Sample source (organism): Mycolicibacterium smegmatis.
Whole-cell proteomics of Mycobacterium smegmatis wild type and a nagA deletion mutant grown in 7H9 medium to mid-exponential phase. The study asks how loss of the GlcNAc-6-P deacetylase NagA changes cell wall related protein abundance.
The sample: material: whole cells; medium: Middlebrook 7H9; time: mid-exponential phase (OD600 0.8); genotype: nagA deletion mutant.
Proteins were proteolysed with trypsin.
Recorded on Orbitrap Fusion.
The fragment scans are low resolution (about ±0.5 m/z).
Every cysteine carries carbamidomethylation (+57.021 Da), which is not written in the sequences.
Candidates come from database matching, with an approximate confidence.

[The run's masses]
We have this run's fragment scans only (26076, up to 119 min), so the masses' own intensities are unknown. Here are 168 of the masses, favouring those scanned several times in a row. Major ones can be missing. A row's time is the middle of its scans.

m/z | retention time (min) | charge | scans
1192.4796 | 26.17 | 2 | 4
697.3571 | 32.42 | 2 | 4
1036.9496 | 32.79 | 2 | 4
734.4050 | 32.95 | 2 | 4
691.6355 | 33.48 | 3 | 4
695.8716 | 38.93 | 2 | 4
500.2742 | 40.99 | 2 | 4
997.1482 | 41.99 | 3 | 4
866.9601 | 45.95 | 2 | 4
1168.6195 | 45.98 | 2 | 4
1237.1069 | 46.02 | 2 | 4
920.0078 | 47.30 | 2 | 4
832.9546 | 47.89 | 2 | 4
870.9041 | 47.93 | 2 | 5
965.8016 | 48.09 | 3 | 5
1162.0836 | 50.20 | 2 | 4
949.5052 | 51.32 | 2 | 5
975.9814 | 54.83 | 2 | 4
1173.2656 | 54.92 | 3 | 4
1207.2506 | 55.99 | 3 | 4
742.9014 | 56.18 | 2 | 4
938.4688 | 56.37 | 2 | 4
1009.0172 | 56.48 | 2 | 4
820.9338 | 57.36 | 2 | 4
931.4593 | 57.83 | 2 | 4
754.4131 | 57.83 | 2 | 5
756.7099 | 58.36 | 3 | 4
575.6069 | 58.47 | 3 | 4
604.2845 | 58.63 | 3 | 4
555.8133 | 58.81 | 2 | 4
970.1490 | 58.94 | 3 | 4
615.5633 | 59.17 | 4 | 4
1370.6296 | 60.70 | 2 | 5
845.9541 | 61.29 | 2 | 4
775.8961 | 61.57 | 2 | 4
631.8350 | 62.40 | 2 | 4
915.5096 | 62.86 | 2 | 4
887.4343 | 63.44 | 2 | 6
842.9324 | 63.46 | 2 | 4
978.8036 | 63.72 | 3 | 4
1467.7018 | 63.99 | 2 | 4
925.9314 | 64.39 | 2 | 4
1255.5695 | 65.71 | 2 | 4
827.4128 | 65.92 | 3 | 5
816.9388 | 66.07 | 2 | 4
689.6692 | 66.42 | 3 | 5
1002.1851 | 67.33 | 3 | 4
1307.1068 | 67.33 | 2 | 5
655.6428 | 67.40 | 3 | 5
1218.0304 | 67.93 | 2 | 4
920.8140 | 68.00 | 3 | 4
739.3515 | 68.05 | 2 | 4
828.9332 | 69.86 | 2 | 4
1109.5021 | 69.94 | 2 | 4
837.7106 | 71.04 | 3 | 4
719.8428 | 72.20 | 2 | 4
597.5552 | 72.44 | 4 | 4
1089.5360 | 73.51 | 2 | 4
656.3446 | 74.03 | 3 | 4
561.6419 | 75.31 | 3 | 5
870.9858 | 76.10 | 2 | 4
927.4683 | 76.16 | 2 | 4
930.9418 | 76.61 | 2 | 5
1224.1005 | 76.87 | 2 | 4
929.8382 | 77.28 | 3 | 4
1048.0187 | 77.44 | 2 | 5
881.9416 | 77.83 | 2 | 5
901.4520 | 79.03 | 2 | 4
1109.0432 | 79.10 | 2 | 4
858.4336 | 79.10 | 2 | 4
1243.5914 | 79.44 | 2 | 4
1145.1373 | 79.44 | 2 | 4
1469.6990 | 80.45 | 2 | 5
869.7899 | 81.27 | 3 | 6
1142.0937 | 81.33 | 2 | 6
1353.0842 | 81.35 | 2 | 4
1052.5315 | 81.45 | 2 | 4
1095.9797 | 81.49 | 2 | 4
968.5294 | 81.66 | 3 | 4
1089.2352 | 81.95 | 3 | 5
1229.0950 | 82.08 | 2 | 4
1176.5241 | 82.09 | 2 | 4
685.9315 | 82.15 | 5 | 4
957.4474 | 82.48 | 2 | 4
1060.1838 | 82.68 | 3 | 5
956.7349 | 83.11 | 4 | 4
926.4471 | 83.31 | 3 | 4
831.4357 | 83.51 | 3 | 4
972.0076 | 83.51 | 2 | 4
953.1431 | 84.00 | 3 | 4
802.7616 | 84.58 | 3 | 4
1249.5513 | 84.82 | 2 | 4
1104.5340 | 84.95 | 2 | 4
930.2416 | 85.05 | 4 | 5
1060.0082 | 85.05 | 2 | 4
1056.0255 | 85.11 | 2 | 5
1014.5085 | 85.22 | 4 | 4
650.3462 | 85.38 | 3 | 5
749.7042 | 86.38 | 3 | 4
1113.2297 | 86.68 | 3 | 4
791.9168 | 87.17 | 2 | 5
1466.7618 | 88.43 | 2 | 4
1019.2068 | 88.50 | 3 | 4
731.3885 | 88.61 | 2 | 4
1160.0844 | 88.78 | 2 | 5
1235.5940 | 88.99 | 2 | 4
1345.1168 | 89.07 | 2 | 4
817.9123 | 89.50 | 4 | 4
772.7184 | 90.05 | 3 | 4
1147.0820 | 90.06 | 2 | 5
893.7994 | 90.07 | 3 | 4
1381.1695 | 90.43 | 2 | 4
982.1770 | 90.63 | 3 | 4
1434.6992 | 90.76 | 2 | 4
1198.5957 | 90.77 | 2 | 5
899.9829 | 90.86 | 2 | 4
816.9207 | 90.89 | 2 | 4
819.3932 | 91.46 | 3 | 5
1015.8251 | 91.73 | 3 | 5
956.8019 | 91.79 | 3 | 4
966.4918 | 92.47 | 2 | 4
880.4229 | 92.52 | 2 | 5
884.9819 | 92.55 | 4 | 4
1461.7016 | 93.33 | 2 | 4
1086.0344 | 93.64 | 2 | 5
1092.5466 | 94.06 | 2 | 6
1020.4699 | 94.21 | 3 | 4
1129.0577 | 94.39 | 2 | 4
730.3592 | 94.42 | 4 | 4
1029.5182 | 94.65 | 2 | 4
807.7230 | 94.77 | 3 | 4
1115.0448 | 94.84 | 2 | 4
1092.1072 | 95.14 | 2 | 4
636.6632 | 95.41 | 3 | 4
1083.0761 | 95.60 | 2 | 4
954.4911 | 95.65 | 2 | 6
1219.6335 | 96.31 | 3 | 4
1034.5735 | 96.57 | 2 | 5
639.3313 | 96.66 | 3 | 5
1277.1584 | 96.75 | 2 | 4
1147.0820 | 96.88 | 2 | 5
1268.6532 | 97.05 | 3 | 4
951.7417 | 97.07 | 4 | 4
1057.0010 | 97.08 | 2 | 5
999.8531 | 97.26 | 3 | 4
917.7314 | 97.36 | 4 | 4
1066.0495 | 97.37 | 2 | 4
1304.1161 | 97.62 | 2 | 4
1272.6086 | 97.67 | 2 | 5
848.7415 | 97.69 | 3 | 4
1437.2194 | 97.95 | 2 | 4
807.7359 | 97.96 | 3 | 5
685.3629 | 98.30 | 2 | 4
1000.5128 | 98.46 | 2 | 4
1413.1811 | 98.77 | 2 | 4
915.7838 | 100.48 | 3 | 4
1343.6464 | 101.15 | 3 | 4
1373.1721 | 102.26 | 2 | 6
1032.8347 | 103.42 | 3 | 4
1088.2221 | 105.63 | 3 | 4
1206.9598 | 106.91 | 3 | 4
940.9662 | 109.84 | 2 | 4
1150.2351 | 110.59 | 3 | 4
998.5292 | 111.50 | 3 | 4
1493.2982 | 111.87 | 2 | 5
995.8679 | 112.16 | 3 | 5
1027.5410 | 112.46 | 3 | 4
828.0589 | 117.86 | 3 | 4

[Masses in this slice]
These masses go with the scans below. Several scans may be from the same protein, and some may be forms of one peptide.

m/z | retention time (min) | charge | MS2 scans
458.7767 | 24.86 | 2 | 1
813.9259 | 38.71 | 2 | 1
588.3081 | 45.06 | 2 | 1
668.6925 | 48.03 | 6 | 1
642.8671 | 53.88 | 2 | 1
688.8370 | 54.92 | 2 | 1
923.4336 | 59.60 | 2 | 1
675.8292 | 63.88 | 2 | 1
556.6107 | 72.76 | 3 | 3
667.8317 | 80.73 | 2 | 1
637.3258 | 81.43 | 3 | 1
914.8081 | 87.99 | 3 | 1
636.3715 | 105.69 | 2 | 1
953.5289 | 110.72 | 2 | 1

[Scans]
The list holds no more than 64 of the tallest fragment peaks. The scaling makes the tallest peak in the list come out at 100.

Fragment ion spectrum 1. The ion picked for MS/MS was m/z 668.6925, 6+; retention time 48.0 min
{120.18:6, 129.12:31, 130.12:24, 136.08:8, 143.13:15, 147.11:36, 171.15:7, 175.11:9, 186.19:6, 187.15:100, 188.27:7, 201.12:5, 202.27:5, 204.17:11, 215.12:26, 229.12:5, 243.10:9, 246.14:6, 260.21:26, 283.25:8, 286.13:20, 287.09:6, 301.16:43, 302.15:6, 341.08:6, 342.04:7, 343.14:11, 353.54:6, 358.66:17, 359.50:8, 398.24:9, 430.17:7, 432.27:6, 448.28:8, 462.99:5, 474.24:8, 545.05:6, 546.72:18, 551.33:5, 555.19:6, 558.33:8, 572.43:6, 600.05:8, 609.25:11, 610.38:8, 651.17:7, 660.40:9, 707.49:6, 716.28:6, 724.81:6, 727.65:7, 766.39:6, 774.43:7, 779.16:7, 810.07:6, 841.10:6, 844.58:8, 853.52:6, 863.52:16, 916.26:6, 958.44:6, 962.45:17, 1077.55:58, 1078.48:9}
Proposed sequence: EAGLTEEELARLSSPIGLDLGGRTPEETAVSIAAEIIAK - possible
From: Xanthine dehydrogenase (MSMEG_0743, A0QQG1), if the peptide is right
Assigned peaks:
| m/z | ion |
|---|---|
| 129.12 | y1-H2O |
| 147.11 | y1 |
| 301.16 | b6++ |
| 343.14 | a4 |
| 358.66 | y7++ |

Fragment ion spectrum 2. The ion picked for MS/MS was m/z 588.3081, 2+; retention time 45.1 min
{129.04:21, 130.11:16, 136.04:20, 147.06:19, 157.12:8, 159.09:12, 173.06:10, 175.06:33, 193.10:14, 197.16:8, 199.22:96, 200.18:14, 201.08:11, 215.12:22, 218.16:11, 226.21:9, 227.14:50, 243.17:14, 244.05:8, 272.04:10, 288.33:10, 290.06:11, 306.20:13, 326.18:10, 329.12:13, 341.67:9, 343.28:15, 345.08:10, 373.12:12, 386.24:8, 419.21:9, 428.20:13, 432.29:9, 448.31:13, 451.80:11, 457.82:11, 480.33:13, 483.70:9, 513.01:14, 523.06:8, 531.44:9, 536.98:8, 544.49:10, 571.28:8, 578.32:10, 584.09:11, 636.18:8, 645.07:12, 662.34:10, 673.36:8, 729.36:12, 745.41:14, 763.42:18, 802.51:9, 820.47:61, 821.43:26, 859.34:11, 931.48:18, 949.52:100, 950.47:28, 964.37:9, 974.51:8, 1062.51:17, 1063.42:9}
Proposed sequence: ILEGTNEIMR - confident
From: Acyl-CoA dehydrogenase (fadE9, I7G5S1)
Assigned peaks:
| m/z | ion |
|---|---|
| 157.12 | y1-H2O |
| 175.06 | y1 |
| 199.22 | a2 |
| 227.14 | b2 |
| 306.20 | y2 |
| 419.21 | y3 |
| 662.34 | y5 |
| 729.36 | a7 |
| 745.41 | y6-H2O |
| 763.42 | y6 |
| 820.47 | y7 |
| 821.43 | y7 isotope |
| 931.48 | y8-H2O |
| 949.52 | y8 |
| 950.47 | y8 isotope |
| 1062.51 | y9 |
| 1063.42 | y9 isotope |

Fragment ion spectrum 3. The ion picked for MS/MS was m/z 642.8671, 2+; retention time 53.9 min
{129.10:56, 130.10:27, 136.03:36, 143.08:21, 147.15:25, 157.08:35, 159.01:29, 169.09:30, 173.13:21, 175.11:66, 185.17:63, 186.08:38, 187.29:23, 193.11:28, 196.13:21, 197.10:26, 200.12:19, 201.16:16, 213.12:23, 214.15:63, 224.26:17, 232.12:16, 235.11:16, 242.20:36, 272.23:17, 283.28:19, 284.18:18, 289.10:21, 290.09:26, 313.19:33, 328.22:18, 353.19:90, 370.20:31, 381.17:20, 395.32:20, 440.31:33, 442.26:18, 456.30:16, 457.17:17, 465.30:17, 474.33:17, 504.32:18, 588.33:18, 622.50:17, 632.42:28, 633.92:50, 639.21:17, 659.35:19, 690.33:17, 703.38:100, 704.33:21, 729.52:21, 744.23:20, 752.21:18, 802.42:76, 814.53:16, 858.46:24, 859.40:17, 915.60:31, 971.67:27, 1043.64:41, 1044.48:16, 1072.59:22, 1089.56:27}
Proposed sequence: QIQLVAGADTIR - confident
From: Nonspecific lipid-transfer protein (MSMEI_3754, I7G3Q3)
Assigned peaks:
| m/z | ion |
|---|---|
| 157.08 | y1-H2O |
| 175.11 | y1 |
| 214.15 | a2 |
| 224.26 | b2-H2O |
| 242.20 | b2 |
| 353.19 | b3-NH3 |
| 370.20 | b3 |
| 465.30 | b4-H2O |
| 504.32 | y4 |
| 632.42 | y6 |
| 633.92 | precursor-H2O++ |
| 703.38 | y7 |
| 704.33 | y7 isotope |
| 802.42 | y8 |
| 915.60 | y9 |
| 1043.64 | y10 |
| 1044.48 | y10 isotope |

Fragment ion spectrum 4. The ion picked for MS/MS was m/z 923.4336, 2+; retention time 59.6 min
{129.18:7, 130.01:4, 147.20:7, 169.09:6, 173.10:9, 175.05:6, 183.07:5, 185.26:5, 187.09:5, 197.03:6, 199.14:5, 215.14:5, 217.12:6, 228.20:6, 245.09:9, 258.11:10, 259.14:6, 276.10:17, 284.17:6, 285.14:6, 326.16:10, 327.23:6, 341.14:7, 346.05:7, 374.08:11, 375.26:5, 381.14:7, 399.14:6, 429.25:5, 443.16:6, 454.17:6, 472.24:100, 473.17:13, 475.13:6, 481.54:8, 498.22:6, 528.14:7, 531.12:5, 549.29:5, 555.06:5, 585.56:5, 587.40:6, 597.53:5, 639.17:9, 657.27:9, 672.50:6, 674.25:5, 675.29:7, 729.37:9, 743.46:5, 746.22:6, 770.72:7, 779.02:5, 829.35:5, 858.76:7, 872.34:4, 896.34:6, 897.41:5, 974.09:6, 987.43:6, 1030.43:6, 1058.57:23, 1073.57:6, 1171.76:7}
Proposed sequence: M(ox)PEATDRATSSASGRHR - possible
From: Permeases of the drug/metabolite transporter (DMT) superfamily (MSMEI_0456, I7FWG3), if the peptide is right
Assigned peaks:
| m/z | ion |
|---|---|
| 175.05 | y1 |
| 217.12 | a2 |
| 245.09 | b2 |
| 346.05 | a3 |
| 374.08 | b3 |
| 429.25 | y8++ |
| 528.14 | b5-H2O |
| 1058.57 | b10-H2O |

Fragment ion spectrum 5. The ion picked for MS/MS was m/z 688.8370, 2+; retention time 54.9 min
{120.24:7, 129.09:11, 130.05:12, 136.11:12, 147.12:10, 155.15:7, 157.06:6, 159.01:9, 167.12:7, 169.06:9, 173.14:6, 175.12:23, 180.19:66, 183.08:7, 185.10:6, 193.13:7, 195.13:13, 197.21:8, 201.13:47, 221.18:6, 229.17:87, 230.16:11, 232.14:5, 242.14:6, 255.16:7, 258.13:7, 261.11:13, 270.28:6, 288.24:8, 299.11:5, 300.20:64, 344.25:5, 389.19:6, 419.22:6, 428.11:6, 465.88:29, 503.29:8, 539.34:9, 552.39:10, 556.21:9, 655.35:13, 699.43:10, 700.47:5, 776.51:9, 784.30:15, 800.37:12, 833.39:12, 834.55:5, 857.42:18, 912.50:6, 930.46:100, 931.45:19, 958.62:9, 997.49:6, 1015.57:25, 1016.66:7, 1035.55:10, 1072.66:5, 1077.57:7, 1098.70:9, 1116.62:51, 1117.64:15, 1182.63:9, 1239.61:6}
Proposed sequence: (ac)-AWFLAMEGPANK - probable
From: Uncharacterized protein (MSMEG_4476, A0R0R1)
Assigned peaks:
| m/z | ion |
|---|---|
| 120.24 | F immonium |
| 129.09 | y1-H2O |
| 130.05 | y1-NH3 |
| 147.12 | y1 |
| 159.01 | W immonium |
| 261.11 | y2 |
| 300.20 | b2 |
| 419.22 | a3 |
| 465.88 | y9++ |
| 539.34 | y10++ |
| 800.37 | y8-NH3 |
| 912.50 | y9-H2O |
| 930.46 | y9 |
| 931.45 | y9 isotope |
| 1077.57 | y10 |
| 1116.62 | b10 |
| 1117.64 | b10 isotope |

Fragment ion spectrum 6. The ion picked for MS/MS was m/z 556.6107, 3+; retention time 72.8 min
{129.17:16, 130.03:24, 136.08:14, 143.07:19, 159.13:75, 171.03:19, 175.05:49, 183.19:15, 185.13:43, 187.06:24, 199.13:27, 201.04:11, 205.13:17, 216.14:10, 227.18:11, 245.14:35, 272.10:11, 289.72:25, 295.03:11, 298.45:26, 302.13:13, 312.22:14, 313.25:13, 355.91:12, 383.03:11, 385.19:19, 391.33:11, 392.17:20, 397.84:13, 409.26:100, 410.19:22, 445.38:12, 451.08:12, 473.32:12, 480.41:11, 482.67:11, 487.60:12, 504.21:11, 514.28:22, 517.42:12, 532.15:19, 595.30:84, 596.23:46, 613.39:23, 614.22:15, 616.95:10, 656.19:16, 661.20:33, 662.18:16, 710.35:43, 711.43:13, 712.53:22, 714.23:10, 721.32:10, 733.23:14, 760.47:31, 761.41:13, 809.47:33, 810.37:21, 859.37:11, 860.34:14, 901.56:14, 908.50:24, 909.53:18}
Proposed sequence: FPTADEVVVDWPHR - confident
From: Xanthine dehydrogenase (MSMEG_0743, A0QQG1)
Assigned peaks:
| m/z | ion |
|---|---|
| 159.13 | W immonium |
| 175.05 | y1 |
| 205.13 | y3++ |
| 227.18 | b2-H2O |
| 245.14 | b2 |
| 312.22 | y2 |
| 392.17 | y3-NH3 |
| 409.26 | y3 |
| 410.19 | y3 isotope |
| 504.21 | y8++ or a5 |
| 514.28 | b5-H2O |
| 595.30 | y4 |
| 661.20 | b6 |
| 662.18 | b6 isotope |
| 710.35 | y5 |
| 711.43 | y5 isotope |
| 712.53 | y12++ |
| 760.47 | b7 |
| 761.41 | b7 isotope |
| 809.47 | y6 |
| 810.37 | y6 isotope |
| 859.37 | b8 |
| 908.50 | y7 |
| 909.53 | y7 isotope |

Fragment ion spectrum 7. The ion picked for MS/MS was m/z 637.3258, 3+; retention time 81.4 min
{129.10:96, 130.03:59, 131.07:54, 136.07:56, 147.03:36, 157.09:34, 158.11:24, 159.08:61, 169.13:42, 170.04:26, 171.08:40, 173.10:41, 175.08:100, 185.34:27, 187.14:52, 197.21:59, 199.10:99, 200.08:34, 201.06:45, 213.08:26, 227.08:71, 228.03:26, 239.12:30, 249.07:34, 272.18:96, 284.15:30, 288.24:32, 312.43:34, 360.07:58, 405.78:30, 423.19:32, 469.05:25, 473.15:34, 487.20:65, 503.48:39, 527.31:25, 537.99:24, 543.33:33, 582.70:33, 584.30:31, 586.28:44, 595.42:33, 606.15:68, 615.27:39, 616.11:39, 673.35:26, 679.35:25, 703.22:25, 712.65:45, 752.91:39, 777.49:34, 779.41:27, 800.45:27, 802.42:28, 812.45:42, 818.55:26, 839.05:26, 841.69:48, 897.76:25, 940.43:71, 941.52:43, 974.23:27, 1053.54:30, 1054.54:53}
Proposed sequence: SAPEPVYILGAGMHPWGK - probable
From: Nonspecific lipid-transfer protein (MSMEI_3754, I7G3Q3)
Assigned peaks:
| m/z | ion |
|---|---|
| 136.07 | Y immonium |
| 147.03 | y1 |
| 487.20 | y4 |
| 527.31 | y10++ |
| 584.30 | y11++ |
| 712.65 | b14++ |
| 812.45 | y7 |
| 940.43 | y9 |
| 941.52 | y9 isotope |
| 1053.54 | y10 |

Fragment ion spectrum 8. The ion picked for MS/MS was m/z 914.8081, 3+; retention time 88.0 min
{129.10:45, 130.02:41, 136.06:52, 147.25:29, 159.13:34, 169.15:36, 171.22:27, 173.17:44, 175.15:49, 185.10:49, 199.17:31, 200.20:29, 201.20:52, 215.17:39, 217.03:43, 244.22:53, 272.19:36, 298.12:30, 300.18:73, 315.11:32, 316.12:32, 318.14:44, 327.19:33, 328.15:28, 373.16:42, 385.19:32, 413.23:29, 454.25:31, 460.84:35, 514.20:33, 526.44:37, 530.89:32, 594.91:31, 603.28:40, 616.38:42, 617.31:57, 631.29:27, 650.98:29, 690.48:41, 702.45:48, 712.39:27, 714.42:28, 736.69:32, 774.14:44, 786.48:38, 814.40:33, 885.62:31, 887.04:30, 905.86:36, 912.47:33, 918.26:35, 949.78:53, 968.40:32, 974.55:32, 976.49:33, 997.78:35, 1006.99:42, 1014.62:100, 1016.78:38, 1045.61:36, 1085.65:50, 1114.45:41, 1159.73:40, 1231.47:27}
Proposed sequence: LAEHGYDTVQPVTTANETLVFALPR - probable
From: 4-hydroxy-3-methylbut-2-enyl diphosphate reductase (ispH1, I7GDQ8)
Assigned peaks:
| m/z | ion |
|---|---|
| 136.06 | Y immonium |
| 175.15 | y1 |
| 185.10 | b2 |
| 272.19 | y2 |
| 385.19 | y3 |
| 603.28 | y5 |
| 702.45 | y6 |
| 968.40 | b9-H2O |
| 1045.61 | y9 |
| 1114.45 | b10 |
| 1159.73 | y10 |

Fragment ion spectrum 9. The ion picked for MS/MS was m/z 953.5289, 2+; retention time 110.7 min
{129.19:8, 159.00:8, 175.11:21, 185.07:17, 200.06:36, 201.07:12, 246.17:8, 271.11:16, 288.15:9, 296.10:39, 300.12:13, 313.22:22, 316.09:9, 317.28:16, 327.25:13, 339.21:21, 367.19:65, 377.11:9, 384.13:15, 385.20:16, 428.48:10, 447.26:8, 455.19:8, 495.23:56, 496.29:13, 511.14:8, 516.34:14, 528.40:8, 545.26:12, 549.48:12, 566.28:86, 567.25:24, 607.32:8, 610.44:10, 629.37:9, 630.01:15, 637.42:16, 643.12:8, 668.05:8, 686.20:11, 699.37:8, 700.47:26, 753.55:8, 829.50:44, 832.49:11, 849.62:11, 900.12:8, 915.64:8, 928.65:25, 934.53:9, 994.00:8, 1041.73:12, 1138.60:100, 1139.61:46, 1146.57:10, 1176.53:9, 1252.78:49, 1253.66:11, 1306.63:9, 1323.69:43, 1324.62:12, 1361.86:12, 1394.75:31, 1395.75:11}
Proposed sequence: QALAQAANPLVEALAQAAR - confident
From: Uncharacterized protein (MSMEG_4476, A0R0R1)
Assigned peaks:
| m/z | ion |
|---|---|
| 175.11 | y1 |
| 200.06 | b2 |
| 246.17 | y2 |
| 296.10 | b3-NH3 |
| 300.12 | y3-NH3 |
| 313.22 | b3 |
| 317.28 | y3 |
| 367.19 | b4-NH3 |
| 384.13 | b4 |
| 495.23 | b5-NH3 |
| 496.29 | b5-NH3 isotope |
| 516.34 | y5 |
| 566.28 | b6-NH3 |
| 567.25 | b6-NH3 isotope |
| 629.37 | y6 |
| 637.42 | b7-NH3 |
| 700.47 | y7 |
| 829.50 | y8 |
| 928.65 | y9 |
| 1041.73 | y10 |
| 1138.60 | y11 |
| 1139.61 | y11 isotope |
| 1252.78 | y12 |
| 1253.66 | y12 isotope |
| 1323.69 | y13 |
| 1324.62 | y13 isotope |
| 1394.75 | y14 |
| 1395.75 | y14 isotope |

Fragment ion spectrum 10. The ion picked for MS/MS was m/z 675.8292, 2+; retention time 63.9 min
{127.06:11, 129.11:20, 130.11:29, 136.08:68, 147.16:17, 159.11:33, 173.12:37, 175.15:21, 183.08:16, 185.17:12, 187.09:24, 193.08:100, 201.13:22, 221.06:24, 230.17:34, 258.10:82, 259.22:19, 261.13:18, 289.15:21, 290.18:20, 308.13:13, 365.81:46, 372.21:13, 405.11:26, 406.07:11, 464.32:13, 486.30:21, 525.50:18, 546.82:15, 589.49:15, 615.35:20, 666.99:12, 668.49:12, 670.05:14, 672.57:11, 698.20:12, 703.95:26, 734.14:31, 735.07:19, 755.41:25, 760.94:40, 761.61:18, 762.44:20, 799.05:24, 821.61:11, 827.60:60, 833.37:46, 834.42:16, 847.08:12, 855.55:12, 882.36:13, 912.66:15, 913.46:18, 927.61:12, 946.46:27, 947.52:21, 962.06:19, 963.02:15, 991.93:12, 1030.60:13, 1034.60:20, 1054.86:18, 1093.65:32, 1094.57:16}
Proposed sequence: AWFLAM(ox)EGPANK - confident
From: Uncharacterized protein (MSMEG_4476, A0R0R1)
Assigned peaks:
| m/z | ion |
|---|---|
| 129.11 | y1-H2O |
| 130.11 | y1-NH3 |
| 147.16 | y1 |
| 159.11 | W immonium |
| 230.17 | a2 |
| 258.10 | b2 |
| 261.13 | y2 |
| 308.13 | y6++ |
| 405.11 | b3 |
| 486.30 | y5 |
| 615.35 | y6 |
| 666.99 | precursor-H2O++ |
| 762.44 | y7 |
| 833.37 | y8 |
| 834.42 | y8 isotope |
| 946.46 | y9 |
| 947.52 | y9 isotope |
| 1093.65 | y10 |
| 1094.57 | y10 isotope |

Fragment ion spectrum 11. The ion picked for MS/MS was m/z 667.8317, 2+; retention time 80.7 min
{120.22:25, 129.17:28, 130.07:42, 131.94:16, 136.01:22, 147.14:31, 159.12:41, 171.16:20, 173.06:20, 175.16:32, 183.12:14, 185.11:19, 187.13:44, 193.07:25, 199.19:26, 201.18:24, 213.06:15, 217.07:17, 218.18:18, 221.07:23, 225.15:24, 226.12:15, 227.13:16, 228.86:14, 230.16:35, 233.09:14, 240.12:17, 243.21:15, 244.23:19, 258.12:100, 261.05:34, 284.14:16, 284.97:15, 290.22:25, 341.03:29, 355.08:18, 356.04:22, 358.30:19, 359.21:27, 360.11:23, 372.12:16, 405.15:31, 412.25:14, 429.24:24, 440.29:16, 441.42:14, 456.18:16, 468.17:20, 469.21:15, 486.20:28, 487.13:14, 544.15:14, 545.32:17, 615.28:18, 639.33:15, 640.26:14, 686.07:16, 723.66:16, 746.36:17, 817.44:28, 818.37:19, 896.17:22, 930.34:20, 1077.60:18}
Relative to scan 10, this peptide measures about 16.00 Da lighter. Shared peaks include scan 10's b2, b3, y1, y2, y5 and y6. Moved by the same mass: scan 10's y7 to 746.36, y8 to 817.44, y9 to 930.34, y10 to 1077.60.
Proposed sequence: AWFLAMEGPANK - confident
From: Uncharacterized protein (MSMEG_4476, A0R0R1)
Assigned peaks:
| m/z | ion |
|---|---|
| 120.22 | F immonium |
| 129.17 | y1-H2O |
| 130.07 | y1-NH3 |
| 147.14 | y1 |
| 159.12 | W immonium |
| 230.16 | a2 |
| 240.12 | b2-H2O |
| 243.21 | y2-H2O |
| 258.12 | b2 |
| 261.05 | y2 |
| 405.15 | b3 |
| 412.25 | y4-NH3 |
| 429.24 | y4 |
| 468.17 | y5-H2O |
| 486.20 | y5 |
| 615.28 | y6 |
| 746.36 | y7 |
| 817.44 | y8 |
| 818.37 | y8 isotope |
| 930.34 | y9 |
| 1077.60 | y10 |

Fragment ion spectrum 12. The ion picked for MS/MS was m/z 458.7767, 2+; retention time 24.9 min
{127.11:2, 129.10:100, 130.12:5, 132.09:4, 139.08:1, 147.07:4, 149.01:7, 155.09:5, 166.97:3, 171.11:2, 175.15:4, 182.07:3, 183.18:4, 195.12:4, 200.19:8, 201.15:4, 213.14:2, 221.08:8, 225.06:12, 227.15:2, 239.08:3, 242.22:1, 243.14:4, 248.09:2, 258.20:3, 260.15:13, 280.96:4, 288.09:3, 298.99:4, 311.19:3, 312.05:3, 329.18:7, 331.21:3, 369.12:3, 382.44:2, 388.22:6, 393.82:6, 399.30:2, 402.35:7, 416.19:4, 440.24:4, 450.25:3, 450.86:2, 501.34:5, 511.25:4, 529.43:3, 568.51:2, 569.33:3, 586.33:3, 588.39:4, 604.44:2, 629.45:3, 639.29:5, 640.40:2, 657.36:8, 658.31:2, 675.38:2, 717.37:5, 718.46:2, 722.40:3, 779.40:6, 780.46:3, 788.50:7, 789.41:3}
Proposed sequence: KAESLGAKL - confident
From: ATP synthase subunit beta (atpD, A0R200)
Assigned peaks:
| m/z | ion |
|---|---|
| 132.09 | y1 |
| 182.07 | b2-H2O |
| 183.18 | b2-NH3 |
| 200.19 | b2 |
| 242.22 | y2-H2O |
| 243.14 | y2-NH3 |
| 260.15 | y2 |
| 311.19 | b3-H2O |
| 329.18 | b3 |
| 331.21 | y3 |
| 416.19 | b4 |
| 511.25 | b5-H2O |
| 529.43 | b5 |
| 569.33 | b6-NH3 |
| 586.33 | b6 |
| 588.39 | y6 |
| 639.29 | b7-H2O |
| 657.36 | b7 |
| 658.31 | b7 isotope |
| 717.37 | y7 |
| 718.46 | y7 isotope |
| 788.50 | y8 |
| 789.41 | y8 isotope |

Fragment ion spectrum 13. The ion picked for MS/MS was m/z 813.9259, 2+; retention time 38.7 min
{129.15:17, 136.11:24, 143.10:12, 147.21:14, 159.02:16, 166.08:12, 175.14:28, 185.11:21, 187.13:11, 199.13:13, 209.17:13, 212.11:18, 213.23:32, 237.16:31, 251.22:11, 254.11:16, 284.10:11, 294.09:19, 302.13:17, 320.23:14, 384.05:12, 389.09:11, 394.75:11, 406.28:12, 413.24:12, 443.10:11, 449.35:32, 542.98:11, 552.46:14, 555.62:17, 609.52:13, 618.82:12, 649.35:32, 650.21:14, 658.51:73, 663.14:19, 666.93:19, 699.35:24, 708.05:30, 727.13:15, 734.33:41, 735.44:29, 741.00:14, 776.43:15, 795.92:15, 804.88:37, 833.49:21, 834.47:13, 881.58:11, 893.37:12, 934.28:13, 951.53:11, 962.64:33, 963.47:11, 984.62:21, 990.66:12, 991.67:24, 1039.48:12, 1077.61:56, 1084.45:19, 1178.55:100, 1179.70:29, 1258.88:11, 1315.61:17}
Proposed sequence: LVVHTDEVAGSLGSSR - confident
From: Xanthine dehydrogenase (MSMEG_0743, A0QQG1)
Assigned peaks:
| m/z | ion |
|---|---|
| 175.14 | y1 |
| 185.11 | a2 |
| 213.23 | b2 |
| 406.28 | y4 |
| 449.35 | b4 |
| 649.35 | y13-H2O++ |
| 658.51 | y13++ |
| 708.05 | y14++ |
| 734.33 | y8 |
| 776.43 | b7-H2O |
| 804.88 | precursor-H2O++ |
| 833.49 | y9 |
| 834.47 | y9 isotope |
| 893.37 | b8 |
| 962.64 | y10 |
| 963.47 | y10 isotope |
| 1077.61 | y11 |
| 1178.55 | y12 |
| 1179.70 | y12 isotope |
| 1315.61 | y13 |

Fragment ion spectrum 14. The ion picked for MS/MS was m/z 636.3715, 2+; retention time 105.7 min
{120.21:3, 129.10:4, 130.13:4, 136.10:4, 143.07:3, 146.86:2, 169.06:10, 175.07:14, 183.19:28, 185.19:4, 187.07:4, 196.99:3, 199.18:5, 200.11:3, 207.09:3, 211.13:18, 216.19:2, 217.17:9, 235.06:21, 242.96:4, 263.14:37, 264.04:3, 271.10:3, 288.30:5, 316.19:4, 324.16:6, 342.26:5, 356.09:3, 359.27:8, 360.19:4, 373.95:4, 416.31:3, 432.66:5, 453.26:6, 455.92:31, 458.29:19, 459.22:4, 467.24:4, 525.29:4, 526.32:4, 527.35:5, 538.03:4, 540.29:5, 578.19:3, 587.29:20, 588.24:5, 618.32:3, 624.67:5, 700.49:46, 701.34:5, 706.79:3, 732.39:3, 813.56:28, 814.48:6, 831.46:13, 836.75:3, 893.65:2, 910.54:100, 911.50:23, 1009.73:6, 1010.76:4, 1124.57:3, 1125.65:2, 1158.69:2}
Proposed sequence: FDVPLLEVALR - confident
From: Xanthine dehydrogenase (MSMEG_0743, A0QQG1)
Assigned peaks:
| m/z | ion |
|---|---|
| 175.07 | y1 |
| 235.06 | a2 |
| 263.14 | b2 |
| 288.30 | y2 |
| 359.27 | y3 |
| 455.92 | y8++ |
| 458.29 | y4 |
| 459.22 | b4 |
| 587.29 | y5 |
| 588.24 | y5 isotope |
| 700.49 | y6 |
| 701.34 | y6 isotope |
| 813.56 | y7 |
| 814.48 | b7 |
| 893.65 | y8-NH3 |
| 910.54 | y8 |
| 911.50 | y8 isotope |
| 1009.73 | y9 |
| 1010.76 | y9 isotope |

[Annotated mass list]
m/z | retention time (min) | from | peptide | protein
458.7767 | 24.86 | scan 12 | KAESLGAKL | atpD
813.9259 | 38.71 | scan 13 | LVVHTDEVAGSLGSSR | Xanthine dehydrogenase (A0QQG1)
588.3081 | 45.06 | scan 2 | ILEGTNEIMR | fadE9
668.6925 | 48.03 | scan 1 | EAGLTEEELARLSSPIGLDLGGRTPEETAVSIAAEIIAK (uncertain) | Xanthine dehydrogenase (A0QQG1), if the peptide is right
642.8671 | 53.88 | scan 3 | QIQLVAGADTIR | Nonspecific lipid-transfer protein (I7G3Q3)
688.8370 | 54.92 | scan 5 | (ac)-AWFLAMEGPANK | Uncharacterized protein (A0R0R1)
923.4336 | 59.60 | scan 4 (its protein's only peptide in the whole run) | M(ox)PEATDRATSSASGRHR (uncertain) | Permeases of the drug/metabolite transporter (DMT) superfamily (I7FWG3), if the peptide is right (rests on one peptide)
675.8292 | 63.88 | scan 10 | AWFLAM(ox)EGPANK | Uncharacterized protein (A0R0R1)
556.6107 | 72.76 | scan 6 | FPTADEVVVDWPHR | Xanthine dehydrogenase (A0QQG1)
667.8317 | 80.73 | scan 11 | AWFLAMEGPANK | Uncharacterized protein (A0R0R1)
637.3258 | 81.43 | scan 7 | SAPEPVYILGAGMHPWGK | Nonspecific lipid-transfer protein (I7G3Q3)
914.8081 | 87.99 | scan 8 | LAEHGYDTVQPVTTANETLVFALPR | ispH1
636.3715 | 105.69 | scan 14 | FDVPLLEVALR | Xanthine dehydrogenase (A0QQG1)
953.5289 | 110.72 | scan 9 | QALAQAANPLVEALAQAAR | Uncharacterized protein (A0R0R1)

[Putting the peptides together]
- Scans 3 and 7: 2 peptides of Nonspecific lipid-transfer protein (MSMEI_3754, I7G3Q3). These scans cover residues 6-23 and 49-60 of its 404 residues.
- Scans 5, 9, 10 and 11: 2 peptides of Uncharacterized protein (MSMEG_4476, A0R0R1). These scans cover residues 2-13 and 78-96 of its 106 residues.
- Scans 6, 13 and 14: 3 peptides of Xanthine dehydrogenase (MSMEG_0743, A0QQG1). These scans cover residues 145-160, 245-258 and 284-294 of its 386 residues. Scan 1 may belong here too.